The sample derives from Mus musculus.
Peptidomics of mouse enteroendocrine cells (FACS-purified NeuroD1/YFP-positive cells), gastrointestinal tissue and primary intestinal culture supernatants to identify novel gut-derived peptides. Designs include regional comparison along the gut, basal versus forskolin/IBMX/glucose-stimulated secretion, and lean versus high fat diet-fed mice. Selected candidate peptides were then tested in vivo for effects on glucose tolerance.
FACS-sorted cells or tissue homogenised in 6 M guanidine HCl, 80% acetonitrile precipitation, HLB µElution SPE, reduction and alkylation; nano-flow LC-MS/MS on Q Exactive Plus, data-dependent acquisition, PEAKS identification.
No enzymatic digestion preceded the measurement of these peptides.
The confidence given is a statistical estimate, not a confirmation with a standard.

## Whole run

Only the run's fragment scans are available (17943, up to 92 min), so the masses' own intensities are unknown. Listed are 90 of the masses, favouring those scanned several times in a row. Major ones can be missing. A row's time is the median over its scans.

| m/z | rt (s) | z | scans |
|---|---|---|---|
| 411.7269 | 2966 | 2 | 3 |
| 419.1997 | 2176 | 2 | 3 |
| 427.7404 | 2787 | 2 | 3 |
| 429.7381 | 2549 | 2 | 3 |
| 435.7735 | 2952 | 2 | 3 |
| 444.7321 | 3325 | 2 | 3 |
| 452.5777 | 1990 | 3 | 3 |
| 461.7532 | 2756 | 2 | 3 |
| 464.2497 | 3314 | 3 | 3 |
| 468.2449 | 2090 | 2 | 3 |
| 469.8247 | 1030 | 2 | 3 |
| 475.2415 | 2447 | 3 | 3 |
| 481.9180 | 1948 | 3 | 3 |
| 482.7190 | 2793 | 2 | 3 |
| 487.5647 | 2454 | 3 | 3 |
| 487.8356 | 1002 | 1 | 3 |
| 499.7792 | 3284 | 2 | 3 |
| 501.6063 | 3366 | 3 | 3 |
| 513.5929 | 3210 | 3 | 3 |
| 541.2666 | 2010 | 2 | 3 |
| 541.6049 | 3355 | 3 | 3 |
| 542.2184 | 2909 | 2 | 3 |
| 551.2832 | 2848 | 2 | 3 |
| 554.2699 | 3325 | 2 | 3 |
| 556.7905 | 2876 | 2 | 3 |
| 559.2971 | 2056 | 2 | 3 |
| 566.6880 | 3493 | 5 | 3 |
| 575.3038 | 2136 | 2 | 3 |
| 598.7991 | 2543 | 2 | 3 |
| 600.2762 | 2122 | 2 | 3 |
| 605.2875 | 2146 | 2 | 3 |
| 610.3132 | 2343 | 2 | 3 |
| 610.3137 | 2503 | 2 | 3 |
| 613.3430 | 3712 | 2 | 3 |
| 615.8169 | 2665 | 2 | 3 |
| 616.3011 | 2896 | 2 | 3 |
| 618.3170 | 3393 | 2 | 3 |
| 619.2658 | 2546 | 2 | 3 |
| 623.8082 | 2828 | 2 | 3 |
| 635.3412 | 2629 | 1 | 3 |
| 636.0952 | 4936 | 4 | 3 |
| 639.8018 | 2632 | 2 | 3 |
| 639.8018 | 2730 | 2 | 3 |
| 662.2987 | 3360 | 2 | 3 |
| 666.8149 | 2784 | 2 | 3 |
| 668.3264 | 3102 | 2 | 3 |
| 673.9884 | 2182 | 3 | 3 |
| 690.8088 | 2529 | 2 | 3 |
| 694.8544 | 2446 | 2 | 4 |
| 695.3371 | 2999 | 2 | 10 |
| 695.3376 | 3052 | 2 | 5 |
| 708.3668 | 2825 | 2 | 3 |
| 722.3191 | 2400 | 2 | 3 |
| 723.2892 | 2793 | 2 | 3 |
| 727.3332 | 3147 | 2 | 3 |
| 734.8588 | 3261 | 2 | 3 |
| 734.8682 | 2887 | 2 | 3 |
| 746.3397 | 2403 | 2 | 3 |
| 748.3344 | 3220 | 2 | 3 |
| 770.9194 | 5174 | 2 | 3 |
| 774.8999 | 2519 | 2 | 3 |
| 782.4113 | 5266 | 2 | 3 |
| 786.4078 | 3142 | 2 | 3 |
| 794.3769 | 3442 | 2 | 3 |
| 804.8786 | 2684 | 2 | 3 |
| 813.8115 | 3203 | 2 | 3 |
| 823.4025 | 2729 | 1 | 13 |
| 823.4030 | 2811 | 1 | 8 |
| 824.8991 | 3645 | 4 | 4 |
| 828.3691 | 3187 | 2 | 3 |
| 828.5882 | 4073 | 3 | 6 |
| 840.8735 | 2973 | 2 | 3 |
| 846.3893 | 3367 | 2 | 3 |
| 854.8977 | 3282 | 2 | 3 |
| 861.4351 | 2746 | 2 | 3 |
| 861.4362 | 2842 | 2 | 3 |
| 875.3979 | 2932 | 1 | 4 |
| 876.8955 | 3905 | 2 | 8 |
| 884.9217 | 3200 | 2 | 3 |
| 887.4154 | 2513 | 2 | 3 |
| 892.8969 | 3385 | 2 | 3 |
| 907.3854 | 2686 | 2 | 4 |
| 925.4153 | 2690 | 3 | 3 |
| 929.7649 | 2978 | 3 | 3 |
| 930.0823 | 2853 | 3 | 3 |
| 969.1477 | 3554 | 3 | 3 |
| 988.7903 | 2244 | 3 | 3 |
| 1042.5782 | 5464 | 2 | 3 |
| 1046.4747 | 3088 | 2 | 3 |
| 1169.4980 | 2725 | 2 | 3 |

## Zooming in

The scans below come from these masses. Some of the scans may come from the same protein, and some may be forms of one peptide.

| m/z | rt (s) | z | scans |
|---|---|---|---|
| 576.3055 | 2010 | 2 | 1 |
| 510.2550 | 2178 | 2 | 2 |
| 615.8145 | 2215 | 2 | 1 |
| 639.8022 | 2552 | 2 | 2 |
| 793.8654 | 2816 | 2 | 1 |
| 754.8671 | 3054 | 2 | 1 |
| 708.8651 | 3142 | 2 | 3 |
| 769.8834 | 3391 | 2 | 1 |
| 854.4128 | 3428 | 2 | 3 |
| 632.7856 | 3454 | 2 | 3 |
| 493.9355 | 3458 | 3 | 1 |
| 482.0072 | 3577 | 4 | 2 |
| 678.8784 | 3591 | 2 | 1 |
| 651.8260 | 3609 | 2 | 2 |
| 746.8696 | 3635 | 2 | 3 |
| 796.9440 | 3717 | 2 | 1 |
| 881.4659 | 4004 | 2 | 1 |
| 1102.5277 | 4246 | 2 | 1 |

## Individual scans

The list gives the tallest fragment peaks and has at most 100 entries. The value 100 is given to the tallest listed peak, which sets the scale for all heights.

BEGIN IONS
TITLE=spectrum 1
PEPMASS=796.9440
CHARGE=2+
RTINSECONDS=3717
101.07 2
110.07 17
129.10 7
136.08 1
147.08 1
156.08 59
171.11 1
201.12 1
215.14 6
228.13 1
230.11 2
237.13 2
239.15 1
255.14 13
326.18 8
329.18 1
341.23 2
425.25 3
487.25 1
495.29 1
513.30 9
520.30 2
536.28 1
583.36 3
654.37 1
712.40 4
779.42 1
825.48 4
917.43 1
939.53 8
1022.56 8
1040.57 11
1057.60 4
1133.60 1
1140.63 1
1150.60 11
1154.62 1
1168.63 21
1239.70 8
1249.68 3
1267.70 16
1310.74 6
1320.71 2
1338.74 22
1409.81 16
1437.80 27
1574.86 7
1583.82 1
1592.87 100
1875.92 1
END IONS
Peak identities:
immonium H 110.07
y1 156.08
VA internal 171.11
LN internal 228.13
TQ internal 230.11
y2-H2O 237.13
y2 255.14
y3 326.18
LNT internal 329.18
b3 341.23
y4 425.25
y5-NH3 536.28
b5 583.36
b6 712.40
b7 825.48
b8 939.53
b9-H2O 1022.56
b9 1040.57
a10 1140.63
b10 1168.63
a11 1239.70
b11-H2O 1249.68
b11 1267.70
a12 1310.74
b12-H2O 1320.71
b12 1338.74
a13 1409.81
b13 1437.80
p 1592.87
Match: LARIEELNTQVAVH (confidence 99%)

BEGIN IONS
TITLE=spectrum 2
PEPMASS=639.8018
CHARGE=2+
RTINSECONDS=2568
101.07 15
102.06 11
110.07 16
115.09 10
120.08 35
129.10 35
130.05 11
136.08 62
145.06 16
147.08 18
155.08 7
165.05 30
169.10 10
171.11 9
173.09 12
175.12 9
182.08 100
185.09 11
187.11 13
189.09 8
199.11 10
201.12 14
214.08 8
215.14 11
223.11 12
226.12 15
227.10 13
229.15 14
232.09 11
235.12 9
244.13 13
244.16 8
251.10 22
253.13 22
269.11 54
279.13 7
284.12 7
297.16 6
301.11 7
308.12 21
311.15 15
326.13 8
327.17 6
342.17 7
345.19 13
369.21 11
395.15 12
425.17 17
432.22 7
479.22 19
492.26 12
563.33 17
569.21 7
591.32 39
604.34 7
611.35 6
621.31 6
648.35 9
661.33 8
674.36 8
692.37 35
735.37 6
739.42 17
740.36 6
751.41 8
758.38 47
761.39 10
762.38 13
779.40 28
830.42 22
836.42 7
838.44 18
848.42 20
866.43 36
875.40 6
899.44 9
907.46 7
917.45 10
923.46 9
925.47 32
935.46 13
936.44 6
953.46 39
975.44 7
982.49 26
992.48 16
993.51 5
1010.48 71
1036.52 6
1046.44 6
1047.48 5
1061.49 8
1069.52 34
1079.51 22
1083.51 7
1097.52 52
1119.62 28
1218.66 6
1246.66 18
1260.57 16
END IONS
Peak identities:
immonium F 120.08
immonium Y 136.08
SG internal 145.06
y1 182.08
b2 189.09
VT internal 201.12
SSG-H2O internal 214.08
SSG internal 232.09
y2-H2O 251.10
y2 269.11
y3-H2O 308.12
y3 326.13
b3 345.19
y4-H2O 395.15
b4 492.26
a5 563.33
y6-H2O 569.21
b5 591.32
b6-H2O 674.36
b6 692.37
a7 751.41
b7-H2O 761.39
b7 779.40
a8 838.44
b8-H2O 848.42
b8 866.43
a9 925.47
b9-H2O 935.46
b9-NH3 936.44
b9 953.46
a10 982.49
b10-H2O 992.48
b10 1010.48
a11 1069.52
b11-H2O 1079.51
b11 1097.52
Match: STRFVTSSSGSY (confidence 99%)

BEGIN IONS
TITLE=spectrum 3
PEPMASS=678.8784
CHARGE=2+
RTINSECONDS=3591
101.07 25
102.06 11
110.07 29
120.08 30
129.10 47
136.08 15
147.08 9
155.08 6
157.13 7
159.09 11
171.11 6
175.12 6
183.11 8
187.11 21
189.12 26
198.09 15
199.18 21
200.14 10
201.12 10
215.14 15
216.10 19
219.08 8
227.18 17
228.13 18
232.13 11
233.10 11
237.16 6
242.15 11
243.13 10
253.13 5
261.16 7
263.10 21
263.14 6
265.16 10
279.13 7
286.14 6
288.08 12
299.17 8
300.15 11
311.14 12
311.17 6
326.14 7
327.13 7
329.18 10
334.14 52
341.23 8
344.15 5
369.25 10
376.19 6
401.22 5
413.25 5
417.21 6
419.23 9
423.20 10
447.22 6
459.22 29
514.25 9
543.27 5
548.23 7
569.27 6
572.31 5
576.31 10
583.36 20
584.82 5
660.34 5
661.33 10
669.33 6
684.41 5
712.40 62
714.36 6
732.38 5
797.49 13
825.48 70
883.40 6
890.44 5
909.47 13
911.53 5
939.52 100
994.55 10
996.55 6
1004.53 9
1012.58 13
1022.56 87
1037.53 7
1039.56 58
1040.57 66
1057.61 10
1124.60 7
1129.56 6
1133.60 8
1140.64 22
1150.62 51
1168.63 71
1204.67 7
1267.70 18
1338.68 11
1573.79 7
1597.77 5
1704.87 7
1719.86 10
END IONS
Against scan 1, the neutral mass is about 236.13 Da lighter. Recurring here: that scan's b3, b5, b6, b7, b8, b9, b10 and b11. Moved by the same mass: that scan's y4 to 189.12 (y2 here).
Peak identities:
immonium E 102.06
a2 157.13
y2-H2O 171.11
y2 189.12
y3-H2O 299.17
y3-NH3 300.15
LNT-H2O internal 311.17
LNT internal 329.18
b3 341.23
b7^2 413.25
b10-NH3^2 576.31
b5 583.36
b10^2 584.82
a6 684.41
b6 712.40
a7 797.49
b7 825.48
a8 911.53
b8 939.52
a9 1012.58
b9-H2O 1022.56
b9 1040.57
a10 1140.64
b10-H2O 1150.62
b10 1168.63
b11 1267.70
Match: LARIEELNTQVA (confidence 99%)

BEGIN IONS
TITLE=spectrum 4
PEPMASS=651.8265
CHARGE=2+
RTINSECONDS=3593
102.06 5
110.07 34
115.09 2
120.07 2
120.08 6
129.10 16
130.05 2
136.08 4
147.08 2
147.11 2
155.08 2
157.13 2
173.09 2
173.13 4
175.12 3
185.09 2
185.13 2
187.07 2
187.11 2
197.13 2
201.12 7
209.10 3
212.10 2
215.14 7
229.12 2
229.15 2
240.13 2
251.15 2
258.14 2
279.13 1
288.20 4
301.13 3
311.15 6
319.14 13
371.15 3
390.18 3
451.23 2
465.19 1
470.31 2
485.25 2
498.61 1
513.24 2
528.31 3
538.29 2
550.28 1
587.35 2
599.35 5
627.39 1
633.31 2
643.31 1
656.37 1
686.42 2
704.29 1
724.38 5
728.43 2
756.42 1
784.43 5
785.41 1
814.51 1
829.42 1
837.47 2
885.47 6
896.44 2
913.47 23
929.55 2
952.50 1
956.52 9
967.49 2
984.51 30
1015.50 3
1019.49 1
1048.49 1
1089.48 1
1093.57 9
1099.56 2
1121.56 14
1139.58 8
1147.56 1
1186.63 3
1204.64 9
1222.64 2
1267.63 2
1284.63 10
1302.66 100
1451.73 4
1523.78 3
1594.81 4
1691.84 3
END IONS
Peak identities:
immonium E 102.06
immonium H 110.07
immonium Y 136.08
y2-H2O 301.13
y2 319.14
y3 390.18
y8-NH3^2 465.19
b4 470.31
b5 599.35
p-NH3^2 643.31
b6 656.37
y6 704.29
b7 784.43
a8 885.47
b8-NH3 896.44
b8 913.47
a9 956.52
b9-NH3 967.49
b9 984.51
a10 1093.57
b10 1121.56
Match: RSLLEGQEAHY (confidence 99%)

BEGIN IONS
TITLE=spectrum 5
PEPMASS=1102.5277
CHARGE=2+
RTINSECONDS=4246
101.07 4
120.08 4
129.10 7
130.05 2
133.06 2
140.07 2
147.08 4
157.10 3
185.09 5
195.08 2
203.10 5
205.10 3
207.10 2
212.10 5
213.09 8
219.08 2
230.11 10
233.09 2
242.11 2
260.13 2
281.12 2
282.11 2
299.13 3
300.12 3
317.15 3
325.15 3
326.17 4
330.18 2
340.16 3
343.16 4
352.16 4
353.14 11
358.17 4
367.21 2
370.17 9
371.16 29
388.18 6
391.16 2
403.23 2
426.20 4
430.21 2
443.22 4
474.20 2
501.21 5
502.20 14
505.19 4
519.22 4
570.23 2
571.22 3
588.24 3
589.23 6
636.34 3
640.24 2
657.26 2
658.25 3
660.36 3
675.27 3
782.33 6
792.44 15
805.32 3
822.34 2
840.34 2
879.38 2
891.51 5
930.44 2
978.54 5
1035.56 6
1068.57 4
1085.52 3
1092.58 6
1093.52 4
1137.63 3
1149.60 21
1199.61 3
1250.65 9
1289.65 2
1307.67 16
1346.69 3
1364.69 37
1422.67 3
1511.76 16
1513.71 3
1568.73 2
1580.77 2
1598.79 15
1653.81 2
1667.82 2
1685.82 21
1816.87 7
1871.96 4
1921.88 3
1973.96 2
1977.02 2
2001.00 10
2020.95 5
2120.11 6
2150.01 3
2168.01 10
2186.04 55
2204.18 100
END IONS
Peak identities:
a1 101.07
immonium F 120.08
GV-CO internal 129.10
GV internal 157.10
b2-H2O 212.10
b2-NH3 213.09
MS internal 219.08
b2 230.11
b3-H2O 299.13
b3-NH3 300.12
b3 317.15
b4-H2O 370.17
b4-NH3 371.16
b4 388.18
TSAM internal 391.16
b5-H2O 501.21
b5-NH3 502.20
b5 519.22
b6-H2O 588.24
b6-NH3 589.23
y7 636.34
b7-H2O 675.27
y8 792.44
b8-H2O 822.34
y9 891.51
y10 978.54
y11 1035.56
y12 1092.58
p-H2O^2 1093.52
y13 1149.60
y14 1250.65
y15-H2O 1289.65
y15 1307.67
y16-H2O 1346.69
y16 1364.69
y17 1511.76
b17 1568.73
y18-H2O 1580.77
y18 1598.79
y19-H2O 1667.82
y19 1685.82
y20 1816.87
b22-H2O 1921.88
b23-H2O 2020.95
Match: QTSAMSSFGGTGGGSVRIGSGGVF (confidence 99%)

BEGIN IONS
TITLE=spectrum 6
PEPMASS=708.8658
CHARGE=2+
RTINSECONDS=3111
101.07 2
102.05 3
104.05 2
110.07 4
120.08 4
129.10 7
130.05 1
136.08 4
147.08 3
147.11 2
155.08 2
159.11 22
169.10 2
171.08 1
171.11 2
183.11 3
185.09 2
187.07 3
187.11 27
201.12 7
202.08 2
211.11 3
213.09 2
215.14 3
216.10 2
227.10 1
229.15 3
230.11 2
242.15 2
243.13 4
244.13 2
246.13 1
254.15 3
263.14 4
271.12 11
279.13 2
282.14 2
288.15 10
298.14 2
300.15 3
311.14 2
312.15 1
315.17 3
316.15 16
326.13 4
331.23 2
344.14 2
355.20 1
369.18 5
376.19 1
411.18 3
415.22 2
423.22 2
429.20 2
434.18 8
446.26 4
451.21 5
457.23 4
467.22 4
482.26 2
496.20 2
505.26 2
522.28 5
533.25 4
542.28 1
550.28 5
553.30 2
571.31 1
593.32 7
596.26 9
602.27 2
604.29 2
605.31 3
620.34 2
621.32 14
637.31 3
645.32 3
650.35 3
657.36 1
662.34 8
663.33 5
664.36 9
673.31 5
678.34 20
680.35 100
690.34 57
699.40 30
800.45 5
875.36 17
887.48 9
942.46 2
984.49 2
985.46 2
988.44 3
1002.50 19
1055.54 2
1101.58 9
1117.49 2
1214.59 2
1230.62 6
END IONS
Peak identities:
immonium E 102.05
y1-H2O 129.10
y1 147.11
a2 159.11
b2-H2O 169.10
b2 187.11
y2-NH3 201.12
PGV internal 254.15
b3-H2O 298.14
DLA internal 300.15
b3 316.15
EVD-H2O internal 326.13
y3 331.23
EVD internal 344.14
TPGV internal 355.20
PGVD internal 369.18
b4 415.22
y4 446.26
PGVDL internal 482.26
y7 699.40
y8 800.45
y9 887.48
y10-H2O 984.49
y10 1002.50
y11 1101.58
y12 1230.62
Match: SVEVDSTPGVDLAK (confidence 99%)

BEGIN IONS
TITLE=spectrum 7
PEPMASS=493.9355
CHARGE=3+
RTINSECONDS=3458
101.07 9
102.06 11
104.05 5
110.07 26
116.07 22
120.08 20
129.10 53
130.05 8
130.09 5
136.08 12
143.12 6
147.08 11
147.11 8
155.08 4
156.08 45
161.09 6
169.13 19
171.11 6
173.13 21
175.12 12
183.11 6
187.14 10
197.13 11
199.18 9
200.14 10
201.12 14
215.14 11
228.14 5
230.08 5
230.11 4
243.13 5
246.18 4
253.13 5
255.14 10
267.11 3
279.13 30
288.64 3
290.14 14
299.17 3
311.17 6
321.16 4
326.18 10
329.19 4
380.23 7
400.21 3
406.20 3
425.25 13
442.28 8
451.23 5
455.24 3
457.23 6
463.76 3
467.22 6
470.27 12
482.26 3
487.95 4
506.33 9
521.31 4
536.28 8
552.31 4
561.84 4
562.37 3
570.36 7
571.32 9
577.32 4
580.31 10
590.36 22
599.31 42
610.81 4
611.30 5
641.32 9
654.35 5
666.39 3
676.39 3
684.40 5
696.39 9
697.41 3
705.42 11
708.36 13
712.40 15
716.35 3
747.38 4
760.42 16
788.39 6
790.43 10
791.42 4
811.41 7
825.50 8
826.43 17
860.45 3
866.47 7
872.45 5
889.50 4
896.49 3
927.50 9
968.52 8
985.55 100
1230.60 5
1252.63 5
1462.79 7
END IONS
Relative to scan 1, the neutral mass is about 113.09 Da lighter. Shared peaks include scan 1's y1, y2, y3 and y4. Shifted by that mass: scan 1's b5 to 470.27 (b4 here), b6 to 599.31 (b5 here), b7 to 712.40 (b6 here), b8 to 826.43 (b7 here).
Peak identities:
immonium Q 101.07
immonium E 102.06
immonium H 110.07
y1 156.08
y2 255.14
QVA internal 299.17
y3 326.18
TQVA internal 400.21
y4 425.25
a4 442.28
b8-H2O^2 455.24
b4 470.27
y5-NH3 536.28
a5 571.32
b5 599.31
y6 654.35
a6 684.40
b6 712.40
b7 826.43
Match: ARIEELNTQVAVH (confidence 99%)

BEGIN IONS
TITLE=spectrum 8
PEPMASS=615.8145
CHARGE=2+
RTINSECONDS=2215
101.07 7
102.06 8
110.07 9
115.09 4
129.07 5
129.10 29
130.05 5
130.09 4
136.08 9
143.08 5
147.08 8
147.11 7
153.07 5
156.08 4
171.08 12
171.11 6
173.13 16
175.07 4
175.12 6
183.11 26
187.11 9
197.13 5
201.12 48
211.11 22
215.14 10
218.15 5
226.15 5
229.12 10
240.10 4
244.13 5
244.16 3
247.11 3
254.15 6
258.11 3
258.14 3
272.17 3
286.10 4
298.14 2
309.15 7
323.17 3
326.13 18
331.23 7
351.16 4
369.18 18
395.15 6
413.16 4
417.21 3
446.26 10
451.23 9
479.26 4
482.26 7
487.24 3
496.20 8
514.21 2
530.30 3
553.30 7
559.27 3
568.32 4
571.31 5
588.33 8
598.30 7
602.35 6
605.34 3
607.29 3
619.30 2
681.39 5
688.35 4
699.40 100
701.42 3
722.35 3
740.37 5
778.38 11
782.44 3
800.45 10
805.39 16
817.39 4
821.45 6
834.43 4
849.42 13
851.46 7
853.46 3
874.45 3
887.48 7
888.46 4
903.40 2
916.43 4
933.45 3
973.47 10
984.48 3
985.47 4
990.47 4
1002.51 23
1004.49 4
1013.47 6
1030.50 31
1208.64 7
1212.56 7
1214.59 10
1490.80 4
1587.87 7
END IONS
Relative to scan 6, this peptide measures about 186.10 Da lighter. Recurring here: that scan's y1, y3, y4, y7, y8, y9 and y10. Moved by the same mass: scan 6's b4 to 229.12 (b2 here).
Peak identities:
a1 102.06
y1-H2O 129.10
y1-NH3 130.09
y1 147.11
a2 201.12
b2-H2O 211.11
y2 218.15
b2 229.12
PGV internal 254.15
b3-H2O 326.13
y3 331.23
PGVD internal 369.18
b4-H2O 413.16
y4 446.26
PGVDL internal 482.26
b5-H2O 514.21
PGVDLA internal 553.30
y6 602.35
y7-H2O 681.39
y7 699.40
y8-H2O 782.44
y8 800.45
y9 887.48
y10 1002.51
b10 1013.47
Match: EVDSTPGVDLAK (confidence 99%)

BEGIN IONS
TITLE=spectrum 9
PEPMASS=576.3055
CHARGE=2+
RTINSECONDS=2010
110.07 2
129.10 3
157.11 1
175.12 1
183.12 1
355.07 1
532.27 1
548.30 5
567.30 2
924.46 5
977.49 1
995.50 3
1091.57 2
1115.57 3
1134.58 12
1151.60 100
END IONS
Peak identities:
immonium H 110.07
y1-H2O 157.11
y1 175.12
p-H2O^2 567.30
y10 924.46
b11 977.49
y11 995.50
p 1151.60
Match: RAPSIHGGSGGR (confidence 90%)

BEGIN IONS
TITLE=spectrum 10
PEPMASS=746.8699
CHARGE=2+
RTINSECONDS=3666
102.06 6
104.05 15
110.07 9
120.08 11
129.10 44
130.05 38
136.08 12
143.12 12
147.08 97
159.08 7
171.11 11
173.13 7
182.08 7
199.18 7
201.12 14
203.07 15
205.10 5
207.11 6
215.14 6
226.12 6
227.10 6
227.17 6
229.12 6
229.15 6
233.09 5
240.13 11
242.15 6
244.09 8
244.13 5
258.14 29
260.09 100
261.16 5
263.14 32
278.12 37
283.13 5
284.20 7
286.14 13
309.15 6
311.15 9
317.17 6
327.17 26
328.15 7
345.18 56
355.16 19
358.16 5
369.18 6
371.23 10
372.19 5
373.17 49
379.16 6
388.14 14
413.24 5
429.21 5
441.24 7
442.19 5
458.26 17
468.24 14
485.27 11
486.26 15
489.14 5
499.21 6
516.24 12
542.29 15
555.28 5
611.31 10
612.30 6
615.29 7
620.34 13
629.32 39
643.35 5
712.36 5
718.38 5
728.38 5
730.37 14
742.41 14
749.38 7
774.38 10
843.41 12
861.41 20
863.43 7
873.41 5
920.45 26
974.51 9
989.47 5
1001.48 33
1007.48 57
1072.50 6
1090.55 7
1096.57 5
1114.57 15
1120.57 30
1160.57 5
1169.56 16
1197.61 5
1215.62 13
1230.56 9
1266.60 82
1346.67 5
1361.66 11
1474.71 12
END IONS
Peak identities:
immonium E 102.06
immonium M 104.05
y1-NH3 130.05
GL-CO internal 143.12
y1 147.08
GL internal 171.11
LS-CO internal 173.13
LL-CO internal 199.18
LS internal 201.12
b2 203.07
TM-CO internal 205.10
IT internal 215.14
LL internal 227.17
TM internal 233.09
EK-H2O internal 240.13
NE internal 244.09
EK internal 258.14
b3 260.09
y2 278.12
GLL internal 284.20
DGL internal 286.14
a4 345.18
b4-H2O 355.16
EKI internal 371.23
NEK internal 372.19
b4 373.17
y3 379.16
SGNE internal 388.14
GNEK internal 429.21
a5 458.26
b5-H2O 468.24
NEKI internal 485.27
b5 486.26
b6-H2O 555.28
b7-H2O 612.30
y5 620.34
y6 749.38
y7 863.43
y8 920.45
y9-H2O 989.47
b10 1001.48
y9 1007.48
b11-H2O 1096.57
b11 1114.57
y10 1120.57
b12-H2O 1197.61
b12 1215.62
b13 1346.67
Match: SDGLLSGNEKITMQ (confidence 99%)

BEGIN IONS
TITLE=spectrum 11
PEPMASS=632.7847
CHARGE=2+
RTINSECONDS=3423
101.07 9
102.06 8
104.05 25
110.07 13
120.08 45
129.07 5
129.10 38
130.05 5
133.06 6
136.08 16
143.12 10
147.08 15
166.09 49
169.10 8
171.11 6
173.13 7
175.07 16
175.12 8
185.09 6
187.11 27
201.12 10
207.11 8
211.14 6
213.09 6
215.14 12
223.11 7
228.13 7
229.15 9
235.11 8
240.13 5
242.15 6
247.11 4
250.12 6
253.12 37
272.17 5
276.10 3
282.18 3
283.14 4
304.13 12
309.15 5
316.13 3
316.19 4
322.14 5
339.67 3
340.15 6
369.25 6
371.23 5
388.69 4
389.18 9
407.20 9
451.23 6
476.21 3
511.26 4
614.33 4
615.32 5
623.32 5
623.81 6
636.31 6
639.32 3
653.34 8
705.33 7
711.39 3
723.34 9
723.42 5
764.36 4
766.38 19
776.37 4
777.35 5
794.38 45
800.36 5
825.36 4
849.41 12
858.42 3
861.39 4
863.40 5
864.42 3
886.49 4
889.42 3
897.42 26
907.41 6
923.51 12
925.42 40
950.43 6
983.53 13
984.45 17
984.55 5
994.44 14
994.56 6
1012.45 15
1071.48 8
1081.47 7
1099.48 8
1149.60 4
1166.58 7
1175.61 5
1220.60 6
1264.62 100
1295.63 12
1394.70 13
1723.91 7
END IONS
Peak identities:
immonium Q 101.07
immonium M 104.05
immonium F 120.08
immonium Y 136.08
y1 166.09
a2 223.11
y2-H2O 235.11
y2 253.12
y3-H2O 322.14
y3 340.15
b7-H2O^2 388.69
b7-NH3^2 389.18
b3 407.20
b5 636.31
b6-H2O 705.33
b6 723.34
a7 766.38
b7-H2O 776.37
b7-NH3 777.35
b7 794.38
a8 897.42
b8-H2O 907.41
b8 925.42
b9-H2O 994.44
b9 1012.45
a10 1071.48
b10-H2O 1081.47
b10 1099.48
Match: SYRQTSAMSSF (confidence 99%)

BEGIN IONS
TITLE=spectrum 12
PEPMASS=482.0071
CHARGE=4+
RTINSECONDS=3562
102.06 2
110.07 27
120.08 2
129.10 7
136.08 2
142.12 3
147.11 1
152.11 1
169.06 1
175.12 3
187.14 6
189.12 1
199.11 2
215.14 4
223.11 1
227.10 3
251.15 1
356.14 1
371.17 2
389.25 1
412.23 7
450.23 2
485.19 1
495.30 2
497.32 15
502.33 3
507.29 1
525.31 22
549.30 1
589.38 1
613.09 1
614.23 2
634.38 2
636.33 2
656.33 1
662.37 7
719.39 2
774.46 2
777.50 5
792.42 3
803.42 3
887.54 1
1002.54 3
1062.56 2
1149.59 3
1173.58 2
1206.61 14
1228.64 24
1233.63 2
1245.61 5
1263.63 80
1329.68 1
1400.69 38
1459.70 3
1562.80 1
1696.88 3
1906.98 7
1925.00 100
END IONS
Peak identities:
immonium H 110.07
y1 175.12
IH internal 251.15
b4 412.23
y4 450.23
a5 497.32
b5 525.31
y5 549.30
a6 634.38
y6 636.33
b6 662.37
b7 719.39
y8 792.42
y11 1062.56
y12 1149.59
b13-NH3 1173.58
y13 1206.61
y14-H2O 1245.61
y14 1263.63
y15 1400.69
b17 1562.80
p 1925.00
Match: RAPSIHGGSGGRGVSVSSTR (confidence 99%)

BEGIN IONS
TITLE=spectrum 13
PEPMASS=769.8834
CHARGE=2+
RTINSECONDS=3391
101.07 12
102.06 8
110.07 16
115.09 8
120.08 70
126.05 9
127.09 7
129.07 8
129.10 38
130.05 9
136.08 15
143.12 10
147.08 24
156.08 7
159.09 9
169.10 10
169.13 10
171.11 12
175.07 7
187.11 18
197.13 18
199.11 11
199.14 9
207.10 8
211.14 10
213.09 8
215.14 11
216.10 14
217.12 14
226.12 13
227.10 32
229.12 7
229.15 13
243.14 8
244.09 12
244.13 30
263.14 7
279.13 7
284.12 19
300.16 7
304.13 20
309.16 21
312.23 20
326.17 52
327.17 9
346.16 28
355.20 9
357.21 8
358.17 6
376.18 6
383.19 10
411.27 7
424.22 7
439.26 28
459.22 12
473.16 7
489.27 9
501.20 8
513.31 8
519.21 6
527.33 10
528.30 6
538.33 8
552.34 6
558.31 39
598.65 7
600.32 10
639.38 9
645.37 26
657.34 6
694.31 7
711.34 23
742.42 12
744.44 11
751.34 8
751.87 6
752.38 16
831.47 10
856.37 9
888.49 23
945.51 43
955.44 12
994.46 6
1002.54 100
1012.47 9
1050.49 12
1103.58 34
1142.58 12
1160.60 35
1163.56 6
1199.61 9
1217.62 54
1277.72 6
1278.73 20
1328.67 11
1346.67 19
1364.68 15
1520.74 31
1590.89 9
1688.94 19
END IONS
Peak identities:
immonium F 120.08
a2 147.08
b2 175.07
GGT internal 216.10
GSV-H2O internal 226.12
GSV internal 244.13
b3-H2O 304.13
y5-H2O 358.17
y5 376.18
y6 489.27
b6-H2O 519.21
y15-H2O^2 600.32
y7 645.37
b17^2 711.34
y8 744.44
y9 831.47
y10 888.49
y11 945.51
y12 1002.54
b12 1050.49
y13 1103.58
y14-H2O 1142.58
y14 1160.60
b13 1163.56
y15-H2O 1199.61
y15 1217.62
y16-H2O 1346.67
b16 1364.68
Match: SSFGGTGGGSVRIGSGGV (confidence 99%)

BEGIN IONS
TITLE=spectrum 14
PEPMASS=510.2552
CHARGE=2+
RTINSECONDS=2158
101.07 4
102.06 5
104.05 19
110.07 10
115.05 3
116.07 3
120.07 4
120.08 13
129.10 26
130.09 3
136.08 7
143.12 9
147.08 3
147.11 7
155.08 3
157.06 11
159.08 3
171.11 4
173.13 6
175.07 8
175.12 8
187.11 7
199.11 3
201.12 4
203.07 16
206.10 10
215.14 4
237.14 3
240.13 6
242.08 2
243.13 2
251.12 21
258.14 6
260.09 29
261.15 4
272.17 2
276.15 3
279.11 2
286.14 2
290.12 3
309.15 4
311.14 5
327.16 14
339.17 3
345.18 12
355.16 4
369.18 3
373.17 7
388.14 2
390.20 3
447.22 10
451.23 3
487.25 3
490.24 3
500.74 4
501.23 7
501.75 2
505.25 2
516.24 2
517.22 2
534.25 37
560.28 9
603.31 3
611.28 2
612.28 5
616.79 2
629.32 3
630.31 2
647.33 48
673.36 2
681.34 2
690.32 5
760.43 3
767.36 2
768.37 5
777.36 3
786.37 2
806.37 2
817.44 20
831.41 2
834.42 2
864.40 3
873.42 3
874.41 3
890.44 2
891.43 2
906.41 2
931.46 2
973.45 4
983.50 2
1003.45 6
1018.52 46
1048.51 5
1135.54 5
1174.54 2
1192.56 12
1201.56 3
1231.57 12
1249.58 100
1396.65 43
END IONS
Compared with scan 10, this peptide measures about 473.23 Da lighter. The peaks in common include that scan's b2, b3 and b4. Moved by the same mass: that scan's y5 to 147.11 (y1 here), y6 to 276.15 (y2 here), y7 to 390.20 (y3 here), y8 to 447.22 (y4 here), y9 to 534.25 (y5 here).
Peak identities:
immonium E 102.06
y1-H2O 129.10
y1-NH3 130.09
y1 147.11
a2 175.07
b2 203.07
b3-H2O 242.08
y2-H2O 258.14
b3 260.09
y2 276.15
DGL internal 286.14
a4 345.18
b4-H2O 355.16
b4 373.17
SGNE internal 388.14
y3 390.20
y4 447.22
y5-H2O 516.24
y5-NH3 517.22
y5 534.25
y6-H2O 629.32
b7 630.31
y6 647.33
y8 817.44
Match: SDGLLSGNEK (confidence 99%)

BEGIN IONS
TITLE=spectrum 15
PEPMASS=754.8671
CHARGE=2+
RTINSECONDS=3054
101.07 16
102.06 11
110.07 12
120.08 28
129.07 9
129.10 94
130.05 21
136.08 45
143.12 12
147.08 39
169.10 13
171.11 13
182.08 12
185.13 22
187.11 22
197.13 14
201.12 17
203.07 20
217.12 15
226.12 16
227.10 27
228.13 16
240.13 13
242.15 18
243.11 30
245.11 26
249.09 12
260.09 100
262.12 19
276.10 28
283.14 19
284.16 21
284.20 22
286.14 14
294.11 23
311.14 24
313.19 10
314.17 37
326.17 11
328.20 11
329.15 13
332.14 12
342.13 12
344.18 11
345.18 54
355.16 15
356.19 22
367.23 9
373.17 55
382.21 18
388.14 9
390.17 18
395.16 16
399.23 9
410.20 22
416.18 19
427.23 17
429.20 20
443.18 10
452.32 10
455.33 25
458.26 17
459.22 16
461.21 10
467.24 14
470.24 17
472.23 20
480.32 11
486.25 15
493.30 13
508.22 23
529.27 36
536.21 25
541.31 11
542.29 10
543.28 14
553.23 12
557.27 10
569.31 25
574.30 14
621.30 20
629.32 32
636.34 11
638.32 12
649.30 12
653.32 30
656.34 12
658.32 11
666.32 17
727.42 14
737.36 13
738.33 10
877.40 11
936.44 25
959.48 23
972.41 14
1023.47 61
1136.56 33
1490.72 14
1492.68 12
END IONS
Relative to scan 10, this peptide measures about 15.99 Da heavier. The peaks in common include scan 10's b2, b3, b4 and y1. Moved by the same mass: scan 10's y2 to 294.11, y3 to 395.16, y5 to 636.34, y8 to 936.44, y9 to 1023.47.
Peak identities:
immonium Q 101.07
immonium E 102.06
y1-H2O 129.07
y1-NH3 130.05
y1 147.08
b2 203.07
b3 260.09
y2-H2O 276.10
GLL internal 284.20
DGL internal 286.14
y2 294.11
a4 345.18
b4-H2O 355.16
b4 373.17
SGNE internal 388.14
y3 395.16
y5 636.34
y8 936.44
y9-CH4SO 959.48
y9 1023.47
y10 1136.56
Match: SDGLLSGNEKITM[Oxidation]Q (confidence 99%)

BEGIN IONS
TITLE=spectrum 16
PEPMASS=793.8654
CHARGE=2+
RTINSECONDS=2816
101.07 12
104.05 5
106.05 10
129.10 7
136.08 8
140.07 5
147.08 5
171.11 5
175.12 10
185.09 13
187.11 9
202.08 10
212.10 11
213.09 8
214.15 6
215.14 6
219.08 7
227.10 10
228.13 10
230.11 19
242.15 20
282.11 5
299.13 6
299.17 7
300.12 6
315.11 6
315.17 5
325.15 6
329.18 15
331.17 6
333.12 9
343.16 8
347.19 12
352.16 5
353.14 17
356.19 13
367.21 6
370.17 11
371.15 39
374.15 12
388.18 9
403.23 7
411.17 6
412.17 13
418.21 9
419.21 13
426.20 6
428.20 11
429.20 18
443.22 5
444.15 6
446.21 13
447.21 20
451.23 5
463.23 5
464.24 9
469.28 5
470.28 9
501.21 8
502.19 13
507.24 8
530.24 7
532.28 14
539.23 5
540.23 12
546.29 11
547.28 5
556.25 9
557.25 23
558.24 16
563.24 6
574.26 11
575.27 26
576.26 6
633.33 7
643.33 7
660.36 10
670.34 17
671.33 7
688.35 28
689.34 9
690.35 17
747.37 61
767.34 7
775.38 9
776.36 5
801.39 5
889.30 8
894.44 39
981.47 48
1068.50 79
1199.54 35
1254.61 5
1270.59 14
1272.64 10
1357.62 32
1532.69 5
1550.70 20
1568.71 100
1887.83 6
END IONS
Against scan 5, this peptide measures about 617.32 Da lighter. Recurring here: scan 5's b2 and b4. Shifted by that mass: that scan's y13 to 532.28 (y6 here), y14 to 633.33 (y7 here), y15 to 690.35 (y8 here), y16 to 747.37 (y9 here), y17 to 894.44 (y10 here).
Peak identities:
immonium M 104.05
y1 175.12
GGS internal 202.08
b2-H2O 212.10
b2-NH3 213.09
b2 230.11
b3-H2O 299.13
b3-NH3 300.12
b4-H2O 370.17
b4-NH3 371.15
b4 388.18
b5-H2O 501.21
b5-NH3 502.19
y6 532.28
y7 633.33
y8 690.35
y9 747.37
y10 894.44
y11 981.47
y12 1068.50
y13 1199.54
y14 1270.59
y15 1357.62
Match: QTSAMSSFGGTGGGSVR (confidence 99%)

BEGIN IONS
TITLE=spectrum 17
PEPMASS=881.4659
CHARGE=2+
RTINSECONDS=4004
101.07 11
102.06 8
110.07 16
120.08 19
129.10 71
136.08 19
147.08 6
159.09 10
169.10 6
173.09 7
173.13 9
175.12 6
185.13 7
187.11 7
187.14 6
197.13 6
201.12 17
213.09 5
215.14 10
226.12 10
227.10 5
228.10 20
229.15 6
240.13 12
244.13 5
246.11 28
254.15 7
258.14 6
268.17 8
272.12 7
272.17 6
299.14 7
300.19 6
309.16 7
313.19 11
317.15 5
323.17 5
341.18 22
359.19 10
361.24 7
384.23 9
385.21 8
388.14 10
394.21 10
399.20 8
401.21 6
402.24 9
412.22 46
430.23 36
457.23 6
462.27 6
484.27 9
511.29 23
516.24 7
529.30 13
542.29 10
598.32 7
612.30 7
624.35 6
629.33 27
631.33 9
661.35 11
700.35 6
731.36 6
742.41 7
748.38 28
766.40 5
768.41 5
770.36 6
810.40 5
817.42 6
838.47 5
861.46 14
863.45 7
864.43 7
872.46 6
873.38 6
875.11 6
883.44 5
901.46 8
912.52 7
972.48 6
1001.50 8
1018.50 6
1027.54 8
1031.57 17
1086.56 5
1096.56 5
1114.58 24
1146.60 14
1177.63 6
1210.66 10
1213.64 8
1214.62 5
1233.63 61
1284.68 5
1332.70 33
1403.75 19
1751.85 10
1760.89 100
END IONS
Peak identities:
y1-H2O 102.06
y2-H2O 215.14
b3-H2O 228.10
AVS-H2O internal 240.13
b3 246.11
AVS internal 258.14
b4-H2O 341.18
b4 359.19
y3 361.24
SGNE internal 388.14
a5 402.24
b5-H2O 412.22
b5 430.23
b6-H2O 511.29
b6 529.30
b7-H2O 598.32
y6 661.35
b8 731.36
y7 748.38
b9-H2O 770.36
y8 861.46
p-H2O^2 872.46
b10-H2O 883.44
b10 901.46
y10 1031.57
y11 1146.60
y12 1233.63
y13 1332.70
y14 1403.75
Match: SGTLAVSDGLLSGNEKIT (confidence 99%)

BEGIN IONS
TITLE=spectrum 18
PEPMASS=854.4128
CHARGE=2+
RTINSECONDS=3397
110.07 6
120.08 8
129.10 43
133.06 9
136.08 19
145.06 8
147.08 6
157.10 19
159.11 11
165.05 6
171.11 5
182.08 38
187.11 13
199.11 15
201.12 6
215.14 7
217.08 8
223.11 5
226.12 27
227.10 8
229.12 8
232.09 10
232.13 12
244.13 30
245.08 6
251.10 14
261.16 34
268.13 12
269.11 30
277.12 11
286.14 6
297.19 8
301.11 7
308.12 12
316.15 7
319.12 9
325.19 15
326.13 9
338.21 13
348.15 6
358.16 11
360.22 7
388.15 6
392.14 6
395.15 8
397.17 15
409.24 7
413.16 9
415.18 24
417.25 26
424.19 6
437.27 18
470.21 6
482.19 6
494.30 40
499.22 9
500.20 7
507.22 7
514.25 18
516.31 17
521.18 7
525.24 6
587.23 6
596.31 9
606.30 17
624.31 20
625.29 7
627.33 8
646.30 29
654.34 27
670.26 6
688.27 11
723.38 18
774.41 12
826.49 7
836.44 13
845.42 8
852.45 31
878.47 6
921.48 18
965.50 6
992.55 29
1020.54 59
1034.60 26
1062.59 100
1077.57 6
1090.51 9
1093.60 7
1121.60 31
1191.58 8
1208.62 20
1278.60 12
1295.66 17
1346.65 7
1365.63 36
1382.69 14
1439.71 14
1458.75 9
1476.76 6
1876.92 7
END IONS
Compared with scan 2, the neutral mass is about 429.22 Da heavier. Shared peaks include that scan's y1, y2 and y3. Moved by the same mass: scan 2's b3 to 774.41 (b8 here), b4 to 921.48 (b9 here), b5 to 1020.54 (b10 here), b6 to 1121.60 (b11 here), b7 to 1208.62 (b12 here).
Peak identities:
immonium F 120.08
a2 129.10
immonium Y 136.08
b2 157.10
y1 182.08
b3-H2O 226.12
SSG internal 232.09
b3 244.13
y2-H2O 251.10
y2 269.11
y3-H2O 308.12
SSSG internal 319.12
b4-H2O 325.19
y3 326.13
y4-H2O 395.15
y4 413.16
y5-H2O 482.19
y5 500.20
y6 587.23
y7-H2O 670.26
y7 688.27
b8 774.41
b9 921.48
a10 992.55
b10 1020.54
y10 1090.51
a11 1093.60
b11 1121.60
b12 1208.62
y12 1278.60
b13 1295.66
y13 1365.63
b14 1382.69
b15 1439.71
Match: GVSVSSTRFVTSSSGSY (confidence 99%)

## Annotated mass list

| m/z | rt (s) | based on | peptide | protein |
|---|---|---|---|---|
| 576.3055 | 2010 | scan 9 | RAPSIHGGSGGR | Krt19 (or a close relative) |
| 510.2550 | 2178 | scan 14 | SDGLLSGNEK | Krt19 (or a close relative) |
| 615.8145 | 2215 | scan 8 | EVDSTPGVDLAK | Krt19 (or a close relative) |
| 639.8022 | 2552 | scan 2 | STRFVTSSSGSY | Krt19 (or a close relative) |
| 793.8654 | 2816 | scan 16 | QTSAMSSFGGTGGGSVR | Krt19 (or a close relative) |
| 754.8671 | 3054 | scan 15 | SDGLLSGNEKITM[Oxidation]Q | Krt19 (or a close relative) |
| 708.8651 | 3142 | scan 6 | SVEVDSTPGVDLAK | Krt19 (or a close relative) |
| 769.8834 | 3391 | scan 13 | SSFGGTGGGSVRIGSGGV | Krt19 (or a close relative) |
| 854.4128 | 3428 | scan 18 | GVSVSSTRFVTSSSGSY | Krt19 (or a close relative) |
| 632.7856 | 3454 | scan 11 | SYRQTSAMSSF | Krt19 (or a close relative) |
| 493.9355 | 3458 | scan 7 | ARIEELNTQVAVH | Krt19 (or a close relative) |
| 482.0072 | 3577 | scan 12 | RAPSIHGGSGGRGVSVSSTR | Krt19 (or a close relative) |
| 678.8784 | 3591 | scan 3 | LARIEELNTQVA | Krt19 (or a close relative) |
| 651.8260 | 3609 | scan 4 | RSLLEGQEAHY | Krt19 (or a close relative) |
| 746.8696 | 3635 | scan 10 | SDGLLSGNEKITMQ | Krt19 (or a close relative) |
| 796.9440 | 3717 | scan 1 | LARIEELNTQVAVH | Krt19 (or a close relative) |
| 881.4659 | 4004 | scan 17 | SGTLAVSDGLLSGNEKIT | Krt19 (or a close relative) |
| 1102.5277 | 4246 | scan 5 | QTSAMSSFGGTGGGSVRIGSGGVF | Krt19 (or a close relative) |

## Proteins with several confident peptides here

- Scans 1, 2, 3, 4, 5, 6, 7, 8, 9, 10, 11, 12, 13, 14, 15, 16, 17 and 18: 17 peptides of Keratin, type I cytoskeletal 19 (Krt19, P19001). These scans cover residues 5-60, 69-88, 237-250, 275-288 and 384-394 of its 403 residues.